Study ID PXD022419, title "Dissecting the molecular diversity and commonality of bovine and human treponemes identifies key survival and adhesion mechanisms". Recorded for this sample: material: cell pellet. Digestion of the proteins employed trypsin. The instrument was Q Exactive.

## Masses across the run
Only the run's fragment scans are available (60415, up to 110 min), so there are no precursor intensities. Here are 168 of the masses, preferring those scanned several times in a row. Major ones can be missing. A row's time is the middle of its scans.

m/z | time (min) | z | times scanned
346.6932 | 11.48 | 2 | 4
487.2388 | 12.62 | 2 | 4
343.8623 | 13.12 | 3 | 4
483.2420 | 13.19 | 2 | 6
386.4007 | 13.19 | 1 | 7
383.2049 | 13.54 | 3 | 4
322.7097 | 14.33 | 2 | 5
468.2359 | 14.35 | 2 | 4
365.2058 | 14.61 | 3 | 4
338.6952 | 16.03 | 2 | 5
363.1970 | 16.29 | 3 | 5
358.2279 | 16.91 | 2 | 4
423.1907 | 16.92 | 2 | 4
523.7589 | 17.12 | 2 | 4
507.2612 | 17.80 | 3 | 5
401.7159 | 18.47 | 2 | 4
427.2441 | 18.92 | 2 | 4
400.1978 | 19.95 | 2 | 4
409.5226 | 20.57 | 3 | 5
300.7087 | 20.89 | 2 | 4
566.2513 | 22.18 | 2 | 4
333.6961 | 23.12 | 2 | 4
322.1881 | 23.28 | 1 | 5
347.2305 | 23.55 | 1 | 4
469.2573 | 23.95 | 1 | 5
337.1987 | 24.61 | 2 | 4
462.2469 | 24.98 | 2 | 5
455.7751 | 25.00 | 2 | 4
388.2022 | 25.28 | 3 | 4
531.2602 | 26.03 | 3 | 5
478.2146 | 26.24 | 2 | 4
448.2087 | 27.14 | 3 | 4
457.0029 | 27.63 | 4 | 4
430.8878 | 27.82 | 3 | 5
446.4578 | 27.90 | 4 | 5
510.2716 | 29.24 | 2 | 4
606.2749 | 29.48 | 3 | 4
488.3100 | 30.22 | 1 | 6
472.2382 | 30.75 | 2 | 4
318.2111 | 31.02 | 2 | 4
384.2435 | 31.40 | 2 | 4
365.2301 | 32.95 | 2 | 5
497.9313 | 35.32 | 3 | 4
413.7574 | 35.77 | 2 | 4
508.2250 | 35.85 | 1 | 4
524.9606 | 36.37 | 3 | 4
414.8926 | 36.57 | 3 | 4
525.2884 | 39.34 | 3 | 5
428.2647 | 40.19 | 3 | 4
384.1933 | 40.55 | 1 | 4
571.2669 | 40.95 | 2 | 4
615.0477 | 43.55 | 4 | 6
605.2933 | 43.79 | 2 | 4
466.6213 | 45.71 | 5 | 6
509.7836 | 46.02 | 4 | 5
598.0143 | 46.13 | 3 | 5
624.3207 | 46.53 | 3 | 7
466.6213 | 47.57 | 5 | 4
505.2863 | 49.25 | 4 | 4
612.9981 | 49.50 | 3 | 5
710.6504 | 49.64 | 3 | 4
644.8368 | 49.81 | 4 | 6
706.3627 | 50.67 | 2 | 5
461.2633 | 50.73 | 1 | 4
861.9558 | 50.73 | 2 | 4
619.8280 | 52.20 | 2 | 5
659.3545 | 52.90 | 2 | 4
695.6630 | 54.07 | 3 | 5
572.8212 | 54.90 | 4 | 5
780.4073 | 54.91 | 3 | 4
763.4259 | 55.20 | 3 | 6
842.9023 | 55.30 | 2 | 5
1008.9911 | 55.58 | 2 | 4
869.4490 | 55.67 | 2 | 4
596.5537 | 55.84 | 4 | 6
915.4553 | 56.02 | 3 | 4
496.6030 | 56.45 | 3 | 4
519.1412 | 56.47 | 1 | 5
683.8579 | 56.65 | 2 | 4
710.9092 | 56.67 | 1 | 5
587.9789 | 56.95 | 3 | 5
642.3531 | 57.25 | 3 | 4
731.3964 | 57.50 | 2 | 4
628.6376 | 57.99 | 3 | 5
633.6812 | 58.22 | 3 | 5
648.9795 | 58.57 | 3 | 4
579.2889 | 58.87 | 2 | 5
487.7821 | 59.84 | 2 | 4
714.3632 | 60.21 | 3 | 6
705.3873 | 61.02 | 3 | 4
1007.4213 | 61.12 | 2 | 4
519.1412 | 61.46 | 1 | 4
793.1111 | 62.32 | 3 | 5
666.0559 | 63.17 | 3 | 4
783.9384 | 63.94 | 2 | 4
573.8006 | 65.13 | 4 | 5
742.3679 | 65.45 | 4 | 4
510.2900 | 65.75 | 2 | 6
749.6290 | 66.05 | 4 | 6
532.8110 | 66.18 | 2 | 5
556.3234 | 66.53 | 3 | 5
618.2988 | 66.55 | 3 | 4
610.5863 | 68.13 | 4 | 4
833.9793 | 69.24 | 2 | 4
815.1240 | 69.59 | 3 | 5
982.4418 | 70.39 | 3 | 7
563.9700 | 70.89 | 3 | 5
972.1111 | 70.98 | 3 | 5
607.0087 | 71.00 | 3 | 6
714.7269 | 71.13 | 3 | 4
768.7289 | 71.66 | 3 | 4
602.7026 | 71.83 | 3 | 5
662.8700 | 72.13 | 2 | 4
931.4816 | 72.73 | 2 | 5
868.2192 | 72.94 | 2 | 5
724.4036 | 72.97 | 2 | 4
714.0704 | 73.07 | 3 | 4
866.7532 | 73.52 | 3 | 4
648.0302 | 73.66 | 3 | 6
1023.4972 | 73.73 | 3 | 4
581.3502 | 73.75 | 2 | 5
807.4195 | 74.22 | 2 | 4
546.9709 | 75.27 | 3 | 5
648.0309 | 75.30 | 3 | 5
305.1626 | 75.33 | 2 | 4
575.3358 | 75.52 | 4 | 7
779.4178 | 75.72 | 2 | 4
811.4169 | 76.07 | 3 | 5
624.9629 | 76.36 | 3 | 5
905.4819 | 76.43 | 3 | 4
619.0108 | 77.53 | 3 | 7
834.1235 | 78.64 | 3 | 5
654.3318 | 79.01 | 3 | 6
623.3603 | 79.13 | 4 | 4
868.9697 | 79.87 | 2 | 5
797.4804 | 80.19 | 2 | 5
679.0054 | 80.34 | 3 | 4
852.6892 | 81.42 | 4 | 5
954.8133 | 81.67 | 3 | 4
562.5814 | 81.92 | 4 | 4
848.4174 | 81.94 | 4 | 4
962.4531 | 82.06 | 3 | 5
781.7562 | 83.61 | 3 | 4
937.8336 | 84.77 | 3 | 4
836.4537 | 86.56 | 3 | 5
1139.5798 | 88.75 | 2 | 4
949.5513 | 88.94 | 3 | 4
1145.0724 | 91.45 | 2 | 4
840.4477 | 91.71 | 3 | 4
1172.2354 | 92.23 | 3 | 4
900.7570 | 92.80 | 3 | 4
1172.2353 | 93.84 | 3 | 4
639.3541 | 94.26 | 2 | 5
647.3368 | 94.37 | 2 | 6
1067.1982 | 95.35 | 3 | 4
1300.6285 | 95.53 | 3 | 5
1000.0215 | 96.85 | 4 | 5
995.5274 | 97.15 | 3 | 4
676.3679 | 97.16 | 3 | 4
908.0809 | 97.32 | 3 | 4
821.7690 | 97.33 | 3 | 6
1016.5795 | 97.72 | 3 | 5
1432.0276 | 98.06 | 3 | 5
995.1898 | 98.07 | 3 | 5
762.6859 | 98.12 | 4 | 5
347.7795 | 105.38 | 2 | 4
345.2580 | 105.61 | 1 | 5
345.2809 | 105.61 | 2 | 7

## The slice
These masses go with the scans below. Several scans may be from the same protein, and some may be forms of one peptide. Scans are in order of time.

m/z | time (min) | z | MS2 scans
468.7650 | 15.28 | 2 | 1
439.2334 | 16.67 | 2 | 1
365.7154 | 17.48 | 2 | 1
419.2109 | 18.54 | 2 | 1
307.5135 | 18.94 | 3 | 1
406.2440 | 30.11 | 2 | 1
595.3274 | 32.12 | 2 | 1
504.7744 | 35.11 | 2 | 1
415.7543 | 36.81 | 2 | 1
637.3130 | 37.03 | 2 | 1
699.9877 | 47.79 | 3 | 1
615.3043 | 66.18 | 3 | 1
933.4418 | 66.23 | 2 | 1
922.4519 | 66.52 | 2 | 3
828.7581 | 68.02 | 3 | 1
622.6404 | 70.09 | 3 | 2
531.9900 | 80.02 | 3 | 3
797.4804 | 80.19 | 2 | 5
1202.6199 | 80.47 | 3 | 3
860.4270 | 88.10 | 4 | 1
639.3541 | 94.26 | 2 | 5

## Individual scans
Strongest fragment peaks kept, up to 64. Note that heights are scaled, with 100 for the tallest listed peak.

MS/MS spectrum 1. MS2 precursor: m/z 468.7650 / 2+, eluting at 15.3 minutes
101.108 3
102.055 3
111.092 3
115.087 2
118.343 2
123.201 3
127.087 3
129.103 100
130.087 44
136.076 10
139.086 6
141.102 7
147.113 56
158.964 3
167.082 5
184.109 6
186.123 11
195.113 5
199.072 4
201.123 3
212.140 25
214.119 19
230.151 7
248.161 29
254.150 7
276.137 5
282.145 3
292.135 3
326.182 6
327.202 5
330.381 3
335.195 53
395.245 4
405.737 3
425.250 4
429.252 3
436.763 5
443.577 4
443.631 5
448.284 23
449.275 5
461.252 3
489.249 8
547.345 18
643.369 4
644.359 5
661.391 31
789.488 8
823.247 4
Fragment assignments: 147.113 -> y1 +K, 248.161 -> y2 +T, 335.195 -> y3 +S, 448.284 -> y4 +I, 547.345 -> y5 +V, 661.391 -> y6 +N, 789.488 -> y7 +K, 395.245 -> y7++, 276.137 -> b2 +M[+15.9949]K, 489.249 -> b4 +NV, 129.103 -> y1-H2O, 130.087 -> y1-NH3, 230.151 -> y2-H2O, 643.369 -> y6-H2O, 644.359 -> y6-NH3, 212.140 -> b2-CH4SO, 326.182 -> b3-CH4SO, 425.250 -> b4-CH4SO, 461.252 -> a4, 436.763 -> prec-CH4SO++, 186.123 -> int NV-CO, 201.123 -> int IS, 214.119 -> int NV, 327.202 -> int NVI, 101.108 -> immonium K
Shortlist:
1. M[+15.9949]KNVISTK 99%

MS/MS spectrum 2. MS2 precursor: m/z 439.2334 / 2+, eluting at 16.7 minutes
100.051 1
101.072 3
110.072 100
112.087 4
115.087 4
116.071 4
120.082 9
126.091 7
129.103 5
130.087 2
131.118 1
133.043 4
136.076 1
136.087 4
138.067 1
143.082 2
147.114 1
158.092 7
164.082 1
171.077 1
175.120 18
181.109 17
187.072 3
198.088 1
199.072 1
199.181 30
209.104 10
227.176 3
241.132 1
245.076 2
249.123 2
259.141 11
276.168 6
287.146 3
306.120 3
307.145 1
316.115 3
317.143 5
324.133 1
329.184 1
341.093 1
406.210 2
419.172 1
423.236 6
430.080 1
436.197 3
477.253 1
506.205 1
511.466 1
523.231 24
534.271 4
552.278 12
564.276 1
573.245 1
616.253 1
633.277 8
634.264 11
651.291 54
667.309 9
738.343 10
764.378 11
Fragment assignments: 175.120 -> y1 +R, 276.168 -> y2 +T, 436.197 -> y3 +C[+57.0215], 523.231 -> y4 +S, 651.291 -> y5 +Q, 764.378 -> y6 +I, 227.176 -> b2 +II, 158.092 -> y1-NH3, 259.141 -> y2-NH3, 419.172 -> y3-NH3, 506.205 -> y4-NH3, 633.277 -> y5-H2O, 634.264 -> y5-NH3, 317.143 -> y5-H2O++, 199.181 -> a2, 329.184 -> int IQS, 101.072 -> immonium Q, 112.087 -> immonium R-NH3, 133.043 -> immonium C(cam)
Shortlist:
1. IIQSC[+57.0215]TR 99%
Likely interfering peptide: HADEFTR/2 at m/z 438.21, with 209.104 -> b2, 324.133 -> b3, 423.236 -> y3, 552.278 -> y4, 667.309 -> y5, 738.343 -> y6

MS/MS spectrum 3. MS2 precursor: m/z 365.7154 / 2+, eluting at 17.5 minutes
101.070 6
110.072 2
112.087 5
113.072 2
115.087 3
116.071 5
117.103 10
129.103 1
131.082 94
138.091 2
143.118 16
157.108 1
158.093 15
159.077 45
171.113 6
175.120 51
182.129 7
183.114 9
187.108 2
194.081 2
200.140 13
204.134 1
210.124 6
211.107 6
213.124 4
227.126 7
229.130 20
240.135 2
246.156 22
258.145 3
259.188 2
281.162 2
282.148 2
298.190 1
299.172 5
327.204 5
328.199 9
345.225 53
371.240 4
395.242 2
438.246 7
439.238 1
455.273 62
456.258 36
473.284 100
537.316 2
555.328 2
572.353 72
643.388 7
Fragment assignments: 175.120 -> y1 +R, 246.156 -> y2 +A, 345.225 -> y3 +V, 473.284 -> y4 +Q, 572.353 -> y5 +V, 643.388 -> y6 +A, 159.077 -> b2 +SA, 258.145 -> b3 +V, 157.108 -> y1-H2O, 158.093 -> y1-NH3, 229.130 -> y2-NH3, 328.199 -> y3-NH3, 455.273 -> y4-H2O, 456.258 -> y4-NH3, 555.328 -> y5-NH3, 240.135 -> b3-H2O, 131.082 -> a2, 143.118 -> int AV-CO, 171.113 -> int AV, 299.172 -> int AVQ, 327.204 -> int VQV, 101.070 -> immonium Q, 112.087 -> immonium R-NH3
Shortlist:
1. SAVQVAR 99%

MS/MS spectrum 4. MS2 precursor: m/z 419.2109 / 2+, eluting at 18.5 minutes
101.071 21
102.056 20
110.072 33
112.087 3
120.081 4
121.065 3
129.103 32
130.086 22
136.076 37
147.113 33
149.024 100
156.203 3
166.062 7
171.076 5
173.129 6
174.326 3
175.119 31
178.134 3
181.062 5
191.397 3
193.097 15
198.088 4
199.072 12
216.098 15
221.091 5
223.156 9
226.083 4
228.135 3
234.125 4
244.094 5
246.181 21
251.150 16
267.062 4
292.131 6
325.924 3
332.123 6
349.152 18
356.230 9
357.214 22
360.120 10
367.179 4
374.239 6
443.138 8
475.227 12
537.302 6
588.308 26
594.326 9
Fragment assignments: 147.113 -> y1 +K, 246.181 -> y2 +V, 374.239 -> y3 +Q, 537.302 -> y4 +Y, 594.326 -> y5 +G, 244.094 -> b2 +NE, 129.103 -> y1-H2O, 130.086 -> y1-NH3, 356.230 -> y3-H2O, 357.214 -> y3-NH3, 226.083 -> b2-H2O, 216.098 -> a2, 349.152 -> int GYQ, 101.071 -> immonium Q, 102.056 -> immonium E, 136.076 -> immonium Y
Shortlist:
1. NEGYQVK 99%

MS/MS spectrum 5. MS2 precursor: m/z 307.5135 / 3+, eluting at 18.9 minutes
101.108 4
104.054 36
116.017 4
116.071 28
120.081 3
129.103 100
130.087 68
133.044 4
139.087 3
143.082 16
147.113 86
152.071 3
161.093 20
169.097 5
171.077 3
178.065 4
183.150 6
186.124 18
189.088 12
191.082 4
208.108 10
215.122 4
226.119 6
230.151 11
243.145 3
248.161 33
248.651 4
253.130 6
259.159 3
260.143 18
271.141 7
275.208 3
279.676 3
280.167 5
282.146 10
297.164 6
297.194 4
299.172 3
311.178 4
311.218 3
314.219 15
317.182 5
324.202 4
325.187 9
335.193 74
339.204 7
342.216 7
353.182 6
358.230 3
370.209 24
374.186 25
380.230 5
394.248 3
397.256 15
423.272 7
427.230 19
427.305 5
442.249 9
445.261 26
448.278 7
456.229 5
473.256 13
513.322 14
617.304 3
Against scan 1, the neutral mass is about 16.00 Da lighter. Shared peaks include that scan's y1, y2, y3 and y4. Moved by the same mass: scan 1's b2 to 260.143, b4 to 473.256.
Fragment assignments: 147.113 -> y1 +K, 248.161 -> y2 +T, 335.193 -> y3 +S, 448.278 -> y4 +I, 260.143 -> b2 +MK, 374.186 -> b3 +N, 473.256 -> b4 +V, 129.103 -> y1-H2O, 130.087 -> y1-NH3, 230.151 -> y2-H2O, 116.071 -> y2-NH3++, 317.182 -> y3-H2O, 456.229 -> b4-NH3, 445.261 -> a4, 161.093 -> int ST-CO, 171.077 -> int ST-H2O, 189.088 -> int ST, 243.145 -> int KN, 342.216 -> int KNV, 101.108 -> immonium K, 104.054 -> immonium M
Shortlist:
1. MKNVISTK 99%

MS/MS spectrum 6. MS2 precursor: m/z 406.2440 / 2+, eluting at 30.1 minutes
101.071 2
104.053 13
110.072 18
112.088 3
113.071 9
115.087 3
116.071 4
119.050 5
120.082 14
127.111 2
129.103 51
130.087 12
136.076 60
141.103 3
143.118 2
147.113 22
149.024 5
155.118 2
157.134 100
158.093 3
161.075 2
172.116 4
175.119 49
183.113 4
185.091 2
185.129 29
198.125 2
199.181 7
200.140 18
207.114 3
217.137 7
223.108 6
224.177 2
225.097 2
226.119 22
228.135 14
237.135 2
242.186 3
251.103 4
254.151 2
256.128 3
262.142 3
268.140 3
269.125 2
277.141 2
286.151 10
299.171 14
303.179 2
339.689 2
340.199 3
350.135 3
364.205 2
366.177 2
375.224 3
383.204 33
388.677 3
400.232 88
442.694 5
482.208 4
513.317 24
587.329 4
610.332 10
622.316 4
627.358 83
Fragment assignments: 175.119 -> y1 +R, 303.179 -> y2 +Q, 400.232 -> y3 +P, 513.317 -> y4 +I, 627.358 -> y5 +N, 185.129 -> b2 +AL, 299.171 -> b3 +N, 158.093 -> y1-NH3, 286.151 -> y2-NH3, 383.204 -> y3-NH3, 610.332 -> y5-NH3, 157.134 -> a2, 198.125 -> int PQ-CO, 200.140 -> int LN-CO, 226.119 -> int PQ, 228.135 -> int LN, 101.071 -> immonium Q, 112.088 -> immonium R-NH3
Shortlist:
1. ALNIPQR 99%

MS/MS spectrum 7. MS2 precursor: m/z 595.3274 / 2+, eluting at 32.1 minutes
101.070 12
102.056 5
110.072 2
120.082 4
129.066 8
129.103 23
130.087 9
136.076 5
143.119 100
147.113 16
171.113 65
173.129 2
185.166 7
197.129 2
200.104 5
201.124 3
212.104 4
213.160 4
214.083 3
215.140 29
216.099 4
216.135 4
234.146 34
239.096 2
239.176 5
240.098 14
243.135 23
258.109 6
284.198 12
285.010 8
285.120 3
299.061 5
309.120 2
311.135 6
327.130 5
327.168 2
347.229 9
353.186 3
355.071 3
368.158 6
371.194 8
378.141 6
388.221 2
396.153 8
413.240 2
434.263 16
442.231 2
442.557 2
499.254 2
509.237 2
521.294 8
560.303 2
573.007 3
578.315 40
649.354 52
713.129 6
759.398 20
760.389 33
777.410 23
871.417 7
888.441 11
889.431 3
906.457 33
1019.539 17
Fragment assignments: 147.113 -> y1 +K, 234.146 -> y2 +S, 347.229 -> y3 +L, 434.263 -> y4 +S, 521.294 -> y5 +S, 578.315 -> y6 +G, 649.354 -> y7 +A, 777.410 -> y8 +Q, 906.457 -> y9 +E, 1019.539 -> y10 +L, 171.113 -> b2 +AV, 284.198 -> b3 +L, 413.240 -> b4 +E, 129.103 -> y1-H2O, 130.087 -> y1-NH3, 216.135 -> y2-H2O, 560.303 -> y6-H2O, 759.398 -> y8-H2O, 760.389 -> y8-NH3, 888.441 -> y9-H2O, 889.431 -> y9-NH3, 143.119 -> a2, 129.066 -> int AG, 173.129 -> int SL-CO, 185.166 -> int VL-CO, 200.104 -> int QA, 201.124 -> int SL, 213.160 -> int VL, 215.140 -> int LE-CO, 216.099 -> int AGS, 240.098 -> int EQ-H2O, 243.135 -> int LE, 258.109 -> int EQ, 353.186 -> int LEQ-H2O, 371.194 -> int LEQ, 442.231 -> int LEQA, 101.070 -> immonium Q, 102.056 -> immonium E
Shortlist:
1. AVLEQAGSSLSK 99%

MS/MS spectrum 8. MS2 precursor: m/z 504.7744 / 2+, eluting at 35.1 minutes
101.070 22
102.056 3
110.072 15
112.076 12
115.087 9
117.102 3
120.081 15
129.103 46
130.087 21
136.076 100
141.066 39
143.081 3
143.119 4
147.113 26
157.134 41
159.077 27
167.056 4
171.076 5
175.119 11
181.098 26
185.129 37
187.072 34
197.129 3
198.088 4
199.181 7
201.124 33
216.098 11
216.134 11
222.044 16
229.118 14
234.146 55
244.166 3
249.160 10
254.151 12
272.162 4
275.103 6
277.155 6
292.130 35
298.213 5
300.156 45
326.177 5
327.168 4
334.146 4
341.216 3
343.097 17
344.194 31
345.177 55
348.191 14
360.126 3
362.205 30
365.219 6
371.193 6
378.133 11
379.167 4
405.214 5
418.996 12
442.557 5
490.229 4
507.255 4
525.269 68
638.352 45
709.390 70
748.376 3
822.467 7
Fragment assignments: 147.113 -> y1 +K, 234.146 -> y2 +S, 362.205 -> y3 +Q, 525.269 -> y4 +Y, 638.352 -> y5 +L, 709.390 -> y6 +A, 822.467 -> y7 +I, 187.072 -> b2 +AD, 300.156 -> b3 +I, 371.193 -> b4 +A, 129.103 -> y1-H2O, 130.087 -> y1-NH3, 216.134 -> y2-H2O, 344.194 -> y3-H2O, 345.177 -> y3-NH3, 507.255 -> y4-H2O, 159.077 -> a2, 272.162 -> a3, 157.134 -> int IA-CO, 185.129 -> int IA, 198.088 -> int QS-H2O, 201.124 -> int DI-CO, 216.098 -> int QS, 229.118 -> int DI, 249.160 -> int LY-CO, 277.155 -> int LY, 292.130 -> int YQ, 298.213 -> int IAL, 348.191 -> int ALY, 405.214 -> int LYQ, 101.070 -> immonium Q, 136.076 -> immonium Y
Shortlist:
1. ADIALYQSK 99%

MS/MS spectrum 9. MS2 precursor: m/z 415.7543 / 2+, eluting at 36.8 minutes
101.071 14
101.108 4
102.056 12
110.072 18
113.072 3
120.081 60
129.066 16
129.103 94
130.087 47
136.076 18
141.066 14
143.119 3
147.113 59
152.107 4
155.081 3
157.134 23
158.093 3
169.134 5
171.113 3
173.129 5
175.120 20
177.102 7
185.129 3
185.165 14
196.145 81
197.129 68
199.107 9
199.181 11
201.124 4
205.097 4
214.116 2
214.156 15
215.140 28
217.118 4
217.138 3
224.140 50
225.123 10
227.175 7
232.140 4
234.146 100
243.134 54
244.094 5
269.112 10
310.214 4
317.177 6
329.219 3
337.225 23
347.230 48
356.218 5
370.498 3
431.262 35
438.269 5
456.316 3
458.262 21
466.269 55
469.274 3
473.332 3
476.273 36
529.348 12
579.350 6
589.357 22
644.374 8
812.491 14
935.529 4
Fragment assignments: 147.113 -> y1 +K, 234.146 -> y2 +S, 347.230 -> y3 +I, 476.273 -> y4 +E, 589.357 -> y5 +L, 129.103 -> y1-H2O, 130.087 -> y1-NH3, 217.118 -> y2-NH3, 329.219 -> y3-H2O, 458.262 -> y4-H2O, 224.140 -> b2-H2O, 225.123 -> b2-NH3, 337.225 -> b3-H2O, 466.269 -> b4-H2O, 579.350 -> b5-H2O, 101.071 -> a1, 214.156 -> a2, 173.129 -> int IS-CO, 199.181 -> int LL-CO, 201.124 -> int IS, 215.140 -> int LE-CO, 227.175 -> int LL, 243.134 -> int LE, 356.218 -> int LLE, 101.108 -> immonium K, 102.056 -> immonium E
Shortlist:
1. QLLEISK 99%

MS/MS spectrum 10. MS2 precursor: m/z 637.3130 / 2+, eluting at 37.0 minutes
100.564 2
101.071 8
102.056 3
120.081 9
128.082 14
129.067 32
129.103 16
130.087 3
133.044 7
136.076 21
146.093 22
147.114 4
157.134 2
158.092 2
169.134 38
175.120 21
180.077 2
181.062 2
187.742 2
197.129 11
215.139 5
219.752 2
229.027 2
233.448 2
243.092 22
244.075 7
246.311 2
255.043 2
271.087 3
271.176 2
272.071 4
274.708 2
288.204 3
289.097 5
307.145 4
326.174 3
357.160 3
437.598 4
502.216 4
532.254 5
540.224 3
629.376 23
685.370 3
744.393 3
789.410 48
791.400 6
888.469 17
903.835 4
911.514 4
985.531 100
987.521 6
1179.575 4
Fragment assignments: 175.120 -> y1 +R, 288.204 -> y2 +L, 629.376 -> y6, 789.410 -> y7 +C[+57.0215], 888.469 -> y8 +V, 985.531 -> y9 +P, 289.097 -> b2 +QC[+57.0215], 158.092 -> y1-NH3, 271.176 -> y2-NH3, 271.087 -> b2-H2O, 272.071 -> b2-NH3, 101.071 -> a1, 169.134 -> int PV-CO, 197.129 -> int PV, 357.160 -> int C[+57.0215]PV, 133.044 -> immonium C(cam)
Shortlist:
1. QC[+57.0215]PVC[+57.0215]GGNLLR 99%

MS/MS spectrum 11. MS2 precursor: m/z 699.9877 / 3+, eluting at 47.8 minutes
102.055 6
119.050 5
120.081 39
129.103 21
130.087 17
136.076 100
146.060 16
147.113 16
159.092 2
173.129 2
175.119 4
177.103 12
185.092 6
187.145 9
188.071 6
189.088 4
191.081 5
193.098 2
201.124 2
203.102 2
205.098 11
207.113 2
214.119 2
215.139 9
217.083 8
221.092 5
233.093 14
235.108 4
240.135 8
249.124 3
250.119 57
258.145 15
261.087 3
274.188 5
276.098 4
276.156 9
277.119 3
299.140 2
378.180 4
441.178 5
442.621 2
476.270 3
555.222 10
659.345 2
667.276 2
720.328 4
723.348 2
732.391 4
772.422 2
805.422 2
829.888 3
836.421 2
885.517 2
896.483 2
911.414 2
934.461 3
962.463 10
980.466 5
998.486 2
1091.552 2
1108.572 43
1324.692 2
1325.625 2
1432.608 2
Fragment assignments: 147.113 -> y1 +K, 276.156 -> y2 +E, 476.270 -> y4 +SI, 896.483 -> y7 +RTY, 1108.572 -> y9 +PD, 441.178 -> b3 +NYY, 129.103 -> y1-H2O, 130.087 -> y1-NH3, 258.145 -> y2-H2O, 723.348 -> y6-NH3, 1091.552 -> y9-NH3, 261.087 -> b2-NH3, 250.119 -> a2, 173.129 -> int SI-CO, 177.103 -> int GF-CO, 189.088 -> int TD-CO, 193.098 -> int YG-CO, 201.124 -> int SI, 205.098 -> int GF, 217.083 -> int TD, 221.092 -> int YG, 249.124 -> int FE-CO, 277.119 -> int FE, 720.328 -> int PDRTYS, 102.055 -> immonium E, 120.081 -> immonium F, 136.076 -> immonium Y
Shortlist:
1. NYYGFETDPDRTYSIEK 90%

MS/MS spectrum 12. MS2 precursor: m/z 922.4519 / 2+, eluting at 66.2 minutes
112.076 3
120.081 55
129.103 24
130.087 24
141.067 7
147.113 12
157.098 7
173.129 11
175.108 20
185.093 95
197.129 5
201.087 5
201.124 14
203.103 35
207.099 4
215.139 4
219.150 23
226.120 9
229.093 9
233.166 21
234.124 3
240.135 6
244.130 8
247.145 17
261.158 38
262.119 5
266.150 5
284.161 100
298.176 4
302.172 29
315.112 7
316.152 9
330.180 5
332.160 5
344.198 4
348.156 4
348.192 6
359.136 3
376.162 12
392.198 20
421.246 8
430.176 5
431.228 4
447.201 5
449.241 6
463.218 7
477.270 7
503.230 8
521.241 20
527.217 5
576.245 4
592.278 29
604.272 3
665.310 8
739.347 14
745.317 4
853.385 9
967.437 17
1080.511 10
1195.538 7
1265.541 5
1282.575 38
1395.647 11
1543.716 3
Fragment assignments: 147.113 -> y1 +K, 261.158 -> y2 +N, 392.198 -> y3 +M, 521.241 -> y4 +E, 592.278 -> y5 +A, 739.347 -> y6 +F, 853.385 -> y7 +N, 967.437 -> y8 +N, 1080.511 -> y9 +I, 1195.538 -> y10 +D, 1282.575 -> y11 +S, 203.103 -> b2 +TT, 302.172 -> b3 +V, 449.241 -> b4 +F, 129.103 -> y1-H2O, 130.087 -> y1-NH3, 244.130 -> y2-NH3, 503.230 -> y4-H2O, 1265.541 -> y11-NH3, 185.093 -> b2-H2O, 284.161 -> b3-H2O, 431.228 -> b4-H2O, 175.108 -> a2, 421.246 -> a4, 173.129 -> int TV-CO, 201.087 -> int AE, 201.124 -> int TV, 219.150 -> int VF-CO, 229.093 -> int NN, 234.124 -> int NF-CO, 247.145 -> int VF, 262.119 -> int NF, 316.152 -> int LSD, 330.180 -> int TVF-H2O, 348.156 -> int FAE, 348.192 -> int TVF, 376.162 -> int NNF, 447.201 -> int NNFA, 463.218 -> int FLSD, 120.081 -> immonium F
Shortlist:
1. TTVFLSDINNFAEMNK 99%

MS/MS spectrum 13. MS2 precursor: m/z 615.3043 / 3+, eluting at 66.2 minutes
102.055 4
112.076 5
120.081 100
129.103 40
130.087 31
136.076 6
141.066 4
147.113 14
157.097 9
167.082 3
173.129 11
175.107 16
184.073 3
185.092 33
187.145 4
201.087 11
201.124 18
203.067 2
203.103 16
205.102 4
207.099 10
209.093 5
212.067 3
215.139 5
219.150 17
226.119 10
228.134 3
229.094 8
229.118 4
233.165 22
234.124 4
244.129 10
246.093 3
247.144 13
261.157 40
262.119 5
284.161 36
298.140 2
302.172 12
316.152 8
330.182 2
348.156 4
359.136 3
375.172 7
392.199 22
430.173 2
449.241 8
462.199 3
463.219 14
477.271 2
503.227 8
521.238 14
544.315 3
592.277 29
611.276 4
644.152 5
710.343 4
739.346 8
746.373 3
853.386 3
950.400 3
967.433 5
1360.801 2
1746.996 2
Same neutral mass as scan 12, in a different charge state and at about the same time. Shared peaks include that scan's y1, y2, y3, y4, y5, y6, y7 and y8.
Fragment assignments: 147.113 -> y1 +K, 261.157 -> y2 +N, 392.199 -> y3 +M, 521.238 -> y4 +E, 592.277 -> y5 +A, 739.346 -> y6 +F, 853.386 -> y7 +N, 967.433 -> y8 +N, 203.103 -> b2 +TT, 302.172 -> b3 +V, 449.241 -> b4 +F, 129.103 -> y1-H2O, 130.087 -> y1-NH3, 244.129 -> y2-NH3, 375.172 -> y3-NH3, 503.227 -> y4-H2O, 950.400 -> y8-NH3, 185.092 -> b2-H2O, 284.161 -> b3-H2O, 544.315 -> b5-H2O, 746.373 -> b7-H2O, 175.107 -> a2, 173.129 -> int TV-CO, 201.087 -> int AE, 201.124 -> int TV, 203.067 -> int SD, 219.150 -> int VF-CO, 228.134 -> int IN, 229.094 -> int NN, 229.118 -> int DI, 234.124 -> int NF-CO, 246.093 -> int MN, 247.144 -> int VF, 262.119 -> int NF, 298.140 -> int LSD-H2O, 316.152 -> int LSD, 348.156 -> int FAE, 462.199 -> int NFAE, 463.219 -> int FLSD, 102.055 -> immonium E, 120.081 -> immonium F
Shortlist:
1. TTVFLSDINNFAEMNK 99%

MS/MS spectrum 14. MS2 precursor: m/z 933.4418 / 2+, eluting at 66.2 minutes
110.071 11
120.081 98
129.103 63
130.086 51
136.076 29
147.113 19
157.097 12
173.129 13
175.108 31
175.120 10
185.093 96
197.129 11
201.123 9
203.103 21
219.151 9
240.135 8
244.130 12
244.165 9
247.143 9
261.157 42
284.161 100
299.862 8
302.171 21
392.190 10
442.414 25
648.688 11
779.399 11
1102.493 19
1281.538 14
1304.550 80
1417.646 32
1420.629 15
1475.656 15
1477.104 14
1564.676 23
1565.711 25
Relative to scan 13, the neutral mass is about 21.98 Da heavier. Shared peaks include that scan's b2, b3, y1, y2 and y3.
Fragment assignments: 147.113 -> y1 +K, 261.157 -> y2 +N, 392.190 -> y3 +M, 1102.493 -> y9, 1304.550 -> y11 +SD, 1417.646 -> y12 +L, 203.103 -> b2 +TT, 302.171 -> b3 +V, 129.103 -> y1-H2O, 130.086 -> y1-NH3, 244.130 -> y2-NH3, 185.093 -> b2-H2O, 284.161 -> b3-H2O, 175.108 -> a2, 173.129 -> int TV-CO, 201.123 -> int TV, 219.151 -> int VF-CO, 247.143 -> int VF, 120.081 -> immonium F
Shortlist:
1. TTVFLSDINNFAEMNK with a sodium ion in place of a proton (+21.982 Da) (unlocalised) 90%

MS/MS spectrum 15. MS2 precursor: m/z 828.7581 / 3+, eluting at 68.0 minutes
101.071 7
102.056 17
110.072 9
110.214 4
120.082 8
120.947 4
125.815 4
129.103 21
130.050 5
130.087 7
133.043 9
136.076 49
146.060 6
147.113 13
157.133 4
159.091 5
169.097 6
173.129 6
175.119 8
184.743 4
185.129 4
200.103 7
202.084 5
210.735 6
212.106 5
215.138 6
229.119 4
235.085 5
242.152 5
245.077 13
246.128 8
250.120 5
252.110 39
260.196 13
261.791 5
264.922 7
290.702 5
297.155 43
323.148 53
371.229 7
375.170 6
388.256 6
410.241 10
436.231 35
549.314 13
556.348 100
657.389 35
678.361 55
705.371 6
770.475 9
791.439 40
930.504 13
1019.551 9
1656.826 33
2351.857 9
Fragment assignments: 147.113 -> y1 +K, 260.196 -> y2 +L, 388.256 -> y3 +Q, 556.348 -> y5 +PA, 657.389 -> y6 +T, 770.475 -> y7 +L, 930.504 -> y8 +C[+57.0215], 252.110 -> b2 +NH, 323.148 -> b3 +A, 436.231 -> b4 +I, 549.314 -> b5 +L, 678.361 -> b6 +E, 791.439 -> b7 +L, 1019.551 -> b9 +LD, 129.103 -> y1-H2O, 130.087 -> y1-NH3, 371.229 -> y3-NH3, 235.085 -> b2-NH3, 157.133 -> int AI-CO, 169.097 -> int PA, 185.129 -> int AI, 200.103 -> int AQ, 215.138 -> int LT, 229.119 -> int LD, 242.152 -> int QL, 245.077 -> int DE, 297.155 -> int PAQ, 375.170 -> int C[+57.0215]LT, 410.241 -> int PAQL, 101.071 -> immonium Q, 102.056 -> immonium E, 110.072 -> immonium H, 133.043 -> immonium C(cam), 136.076 -> immonium Y
Shortlist:
1. NHAILELLDEENYC[+57.0215]LTPAQLK 99%

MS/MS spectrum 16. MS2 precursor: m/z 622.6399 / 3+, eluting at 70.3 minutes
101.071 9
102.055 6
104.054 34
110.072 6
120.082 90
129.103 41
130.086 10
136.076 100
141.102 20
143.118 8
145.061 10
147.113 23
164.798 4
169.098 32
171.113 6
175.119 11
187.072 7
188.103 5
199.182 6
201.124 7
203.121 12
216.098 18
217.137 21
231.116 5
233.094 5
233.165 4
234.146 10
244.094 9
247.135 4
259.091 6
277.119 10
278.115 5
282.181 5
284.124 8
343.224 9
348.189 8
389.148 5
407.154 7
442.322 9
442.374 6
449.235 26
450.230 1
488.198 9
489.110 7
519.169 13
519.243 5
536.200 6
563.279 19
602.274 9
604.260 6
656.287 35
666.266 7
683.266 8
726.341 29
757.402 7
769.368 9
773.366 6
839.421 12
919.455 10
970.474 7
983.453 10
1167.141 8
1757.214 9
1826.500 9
Fragment assignments: 147.113 -> y1 +K, 234.146 -> y2 +S, 348.189 -> y3 +N, 449.235 -> y4 +T, 563.279 -> y5 +N, 726.341 -> y6 +Y, 839.421 -> y7 +L, 970.474 -> y8 +M, 278.115 -> b3 +YGG, 407.154 -> b4 +E, 536.200 -> b5 +E, 683.266 -> b6 +F, 129.103 -> y1-H2O, 130.086 -> y1-NH3, 389.148 -> b4-H2O, 187.072 -> int GE, 188.103 -> int NT-CO, 203.121 -> int VM-CO, 216.098 -> int NT, 231.116 -> int VM, 244.094 -> int GGE, 259.091 -> int EE, 277.119 -> int EF, 519.243 -> int EEFI, 102.055 -> immonium E, 104.054 -> immonium M, 120.082 -> immonium F, 136.076 -> immonium Y
Shortlist:
1. YGGEEFIVMLYNTNSK as its M+1 isotope 90%

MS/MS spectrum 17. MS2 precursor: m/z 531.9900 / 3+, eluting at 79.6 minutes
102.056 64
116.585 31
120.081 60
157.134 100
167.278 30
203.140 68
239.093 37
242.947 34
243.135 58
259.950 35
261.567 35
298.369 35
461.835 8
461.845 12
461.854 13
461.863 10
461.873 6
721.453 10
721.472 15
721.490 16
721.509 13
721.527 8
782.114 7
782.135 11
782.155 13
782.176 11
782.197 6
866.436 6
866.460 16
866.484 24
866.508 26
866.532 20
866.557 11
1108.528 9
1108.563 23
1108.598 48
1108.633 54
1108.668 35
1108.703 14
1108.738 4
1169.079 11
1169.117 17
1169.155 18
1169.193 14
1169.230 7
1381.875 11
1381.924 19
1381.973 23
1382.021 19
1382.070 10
Fragment assignments: 203.140 -> y2 +LA, 866.508 -> b8, 1108.633 -> b10 +IE, 102.056 -> immonium E
Shortlist:
1. IPKDALVEIEVIALA 55%
2. none of these 45%

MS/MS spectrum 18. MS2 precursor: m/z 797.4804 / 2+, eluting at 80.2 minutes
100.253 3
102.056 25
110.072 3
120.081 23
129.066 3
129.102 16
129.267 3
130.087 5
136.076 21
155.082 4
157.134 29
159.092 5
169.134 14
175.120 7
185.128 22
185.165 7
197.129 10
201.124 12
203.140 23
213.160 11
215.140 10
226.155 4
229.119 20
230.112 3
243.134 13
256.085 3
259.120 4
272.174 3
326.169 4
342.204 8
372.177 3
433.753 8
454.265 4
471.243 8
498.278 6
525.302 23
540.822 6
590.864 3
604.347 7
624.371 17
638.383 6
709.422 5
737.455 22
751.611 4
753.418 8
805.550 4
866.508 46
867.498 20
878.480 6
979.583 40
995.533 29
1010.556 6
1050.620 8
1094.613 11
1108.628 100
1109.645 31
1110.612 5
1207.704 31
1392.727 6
Fragment assignments: 203.140 -> y2 +LA, 454.265 -> b4, 525.302 -> b5 +A, 638.383 -> b6 +L, 737.455 -> b7 +V, 866.508 -> b8 +E, 433.753 -> b8++, 979.583 -> b9 +I, 1108.628 -> b10 +E, 1207.704 -> b11 +V, 604.347 -> b11++, 185.128 -> y2-H2O, 342.204 -> int LVE, 372.177 -> int EIE, 471.243 -> int VEIE, 624.371 -> int PKDALV, 102.056 -> immonium E
Shortlist:
1. IPKDALVEIEVIALA 95%

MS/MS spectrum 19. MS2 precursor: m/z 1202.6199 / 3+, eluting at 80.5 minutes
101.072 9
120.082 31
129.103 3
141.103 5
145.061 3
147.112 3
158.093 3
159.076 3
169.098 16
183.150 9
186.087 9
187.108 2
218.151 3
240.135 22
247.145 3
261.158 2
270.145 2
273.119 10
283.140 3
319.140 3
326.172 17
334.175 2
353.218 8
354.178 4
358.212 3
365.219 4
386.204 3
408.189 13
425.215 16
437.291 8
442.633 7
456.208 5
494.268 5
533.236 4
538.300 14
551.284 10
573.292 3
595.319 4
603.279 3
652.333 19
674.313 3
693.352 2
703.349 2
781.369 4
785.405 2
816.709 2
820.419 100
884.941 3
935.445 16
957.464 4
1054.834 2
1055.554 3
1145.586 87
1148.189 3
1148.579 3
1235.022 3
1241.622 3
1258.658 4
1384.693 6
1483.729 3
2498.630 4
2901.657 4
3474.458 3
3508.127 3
Fragment assignments: 147.112 -> y1 +K, 218.151 -> y2 +A, 365.219 -> y3 +F, 494.268 -> y4 +E, 551.284 -> y5 +G, 652.333 -> y6 +T, 820.419 -> y8 +PA, 935.445 -> y9 +D, 1145.586 -> y11 +PI, 573.292 -> y11++, 1258.658 -> y12 +L, 186.087 -> b2 +NA, 283.140 -> b3 +P, 354.178 -> b4 +A, 425.215 -> b5 +A, 538.300 -> b6 +I, 595.319 -> b7 +G, 129.103 -> y1-H2O, 408.189 -> b5-NH3, 158.093 -> a2, 141.103 -> int AP-CO, 145.061 -> int SG, 159.076 -> int SA, 169.098 -> int AP, 187.108 -> int VS, 240.135 -> int APA, 247.145 -> int FV, 261.158 -> int FI, 270.145 -> int PAT, 273.119 -> int SQG, 319.140 -> int NGF, 326.172 -> int PID, 334.175 -> int FVS, 353.218 -> int PAAI, 386.204 -> int SQGI, 456.208 -> int PATGE, 533.236 -> int PYSQG, 603.279 -> int PATGEF, 101.072 -> immonium Q, 120.082 -> immonium F
Shortlist:
1. NAPAAIGPYSQGISANGFIFVSGQLPIDPATGEFAK 90%

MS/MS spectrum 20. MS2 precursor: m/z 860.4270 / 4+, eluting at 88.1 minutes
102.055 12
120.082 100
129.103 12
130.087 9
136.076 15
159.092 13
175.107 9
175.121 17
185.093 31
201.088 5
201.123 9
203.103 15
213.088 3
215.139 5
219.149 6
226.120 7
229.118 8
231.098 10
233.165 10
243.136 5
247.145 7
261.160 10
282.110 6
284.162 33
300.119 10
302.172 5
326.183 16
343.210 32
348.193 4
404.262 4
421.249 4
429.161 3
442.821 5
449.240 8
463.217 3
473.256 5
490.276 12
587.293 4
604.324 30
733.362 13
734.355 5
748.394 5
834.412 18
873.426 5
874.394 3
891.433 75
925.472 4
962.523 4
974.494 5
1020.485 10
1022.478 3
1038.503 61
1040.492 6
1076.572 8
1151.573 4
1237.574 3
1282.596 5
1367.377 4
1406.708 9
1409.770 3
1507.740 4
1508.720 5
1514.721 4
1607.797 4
Against scan 13, this peptide measures about 1594.79 Da heavier. The peaks in common include that scan's b2, b3 and b4.
Fragment assignments: 175.121 -> y1 +R, 343.210 -> y3 +PA, 490.276 -> y4 +F, 604.324 -> y5 +N, 733.362 -> y6 +E, 834.412 -> y7 +T, 891.433 -> y8 +G, 1038.503 -> y9 +F, 1514.721 -> y13, 203.103 -> b2 +TT, 302.172 -> b3 +V, 449.240 -> b4 +F, 326.183 -> y3-NH3, 473.256 -> y4-NH3, 587.293 -> y5-NH3, 873.426 -> y8-H2O, 1020.485 -> y9-H2O, 185.093 -> b2-H2O, 284.162 -> b3-H2O, 175.107 -> a2, 421.249 -> a4, 201.088 -> int AE, 201.123 -> int TV, 213.088 -> int TE-H2O, 215.139 -> int EI-CO, 219.149 -> int VF-CO, 229.118 -> int DI, 231.098 -> int TE, 233.165 -> int FL-CO, 243.136 -> int EI, 247.145 -> int VF, 261.160 -> int FL, 348.193 -> int TVF, 463.217 -> int FLSD, 102.055 -> immonium E, 120.082 -> immonium F, 136.076 -> immonium Y
Shortlist:
1. TTVFLSDINNFAEMNKVYAEIFGTENFPAR 90%
Likely interfering peptide: DTTEWVELVTSGWNTLTGADTKR/3 at m/z 860.76, with 404.262 -> y3, 748.394 -> y7, 962.523 -> y9, 1076.572 -> y10, 1406.708 -> y13

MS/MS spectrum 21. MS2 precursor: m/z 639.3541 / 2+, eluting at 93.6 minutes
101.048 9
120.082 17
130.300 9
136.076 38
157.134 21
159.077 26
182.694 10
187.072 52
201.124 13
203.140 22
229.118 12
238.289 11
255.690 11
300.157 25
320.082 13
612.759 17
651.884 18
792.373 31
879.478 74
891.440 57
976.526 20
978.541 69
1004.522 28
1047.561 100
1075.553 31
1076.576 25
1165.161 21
Against scan 18, the neutral mass is about 316.25 Da lighter. Shared peaks include that scan's y2. Moved by the same mass: scan 18's b10 to 792.373 (b7 here), b11 to 891.440 (b8 here).
Fragment assignments: 203.140 -> y2 +LA, 879.478 -> y8, 978.541 -> y9 +V, 187.072 -> b2 +DA, 300.157 -> b3 +L, 792.373 -> b7, 891.440 -> b8 +V, 1004.522 -> b9 +I, 1075.553 -> b10 +A, 159.077 -> a2, 976.526 -> a9, 1047.561 -> a10, 201.124 -> int EV-CO, 229.118 -> int EV
Shortlist:
1. DALVEIEVIALA with a sodium ion in place of a proton (+21.982 Da) (unlocalised) 90%

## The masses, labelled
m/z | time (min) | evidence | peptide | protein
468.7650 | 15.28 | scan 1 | M[+15.9949]KNVISTK | yjgF
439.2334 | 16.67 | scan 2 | IIQSC[+57.0215]TR | diguanylate cyclase (A0A0B7GW89)
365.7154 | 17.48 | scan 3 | SAVQVAR | yjgF
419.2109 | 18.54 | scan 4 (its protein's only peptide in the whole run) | NEGYQVK | Arsenic transporter (A0A0B7GY92) (rests on one peptide)
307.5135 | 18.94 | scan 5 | MKNVISTK | yjgF
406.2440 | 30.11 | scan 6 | ALNIPQR | Uncharacterized protein (A0AAE6IRR8)
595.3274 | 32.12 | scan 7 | AVLEQAGSSLSK | yjgF
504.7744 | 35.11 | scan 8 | ADIALYQSK | diguanylate cyclase (A0A0B7GW89)
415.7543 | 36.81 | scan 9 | QLLEISK | diguanylate cyclase (A0A0B7GW89)
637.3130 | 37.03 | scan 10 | QC[+57.0215]PVC[+57.0215]GGNLLR | Uncharacterized protein (A0AAE6IRR8)
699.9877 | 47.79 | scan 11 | NYYGFETDPDRTYSIEK | diguanylate cyclase (A0A0B7GW89)
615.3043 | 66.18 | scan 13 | TTVFLSDINNFAEMNK | yjgF
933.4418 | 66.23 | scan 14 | TTVFLSDINNFAEMNK and a sodium ion in place of a proton (+21.982 Da), position not fixed by the fragments | yjgF
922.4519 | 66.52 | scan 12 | TTVFLSDINNFAEMNK | yjgF
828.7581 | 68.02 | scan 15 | NHAILELLDEENYC[+57.0215]LTPAQLK | diguanylate cyclase (A0A0B7GW89)
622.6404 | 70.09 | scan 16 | YGGEEFIVMLYNTNSK as its M+1 isotope | diguanylate cyclase (A0A0B7GW89)
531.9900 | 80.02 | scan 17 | IPKDALVEIEVIALA (uncertain) | yjgF, if the peptide is right
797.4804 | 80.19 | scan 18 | IPKDALVEIEVIALA | yjgF
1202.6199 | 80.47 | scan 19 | NAPAAIGPYSQGISANGFIFVSGQLPIDPATGEFAK | yjgF
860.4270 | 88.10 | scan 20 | TTVFLSDINNFAEMNKVYAEIFGTENFPAR | yjgF
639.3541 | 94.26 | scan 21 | DALVEIEVIALA with a sodium ion in place of a proton (+21.982 Da) (unlocalised) | yjgF

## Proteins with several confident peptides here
- Scans 1, 3, 5, 7, 12, 13, 14, 18, 19, 20 and 21: 8 peptides of Ketoacid-binding protein (yjgF, A0A0B7GPA7, Treponema phagedenis). These scans cover residues 1-44, 60-71 and 75-126 of its 126 residues. Scan 17 may belong here too.
- Scans 2, 8, 9, 11, 15 and 16: 6 peptides of diguanylate cyclase (FUT82_06215, A0A0B7GW89, Treponema phagedenis). These scans cover residues 39-45, 91-128, 264-270, 278-293 and 343-351 of its 366 residues.
- Scans 6 and 10: 2 peptides of Uncharacterized protein (FUT82_02535, A0AAE6IRR8, Treponema phagedenis). These scans cover residues 5-15 and 83-89 of its 155 residues.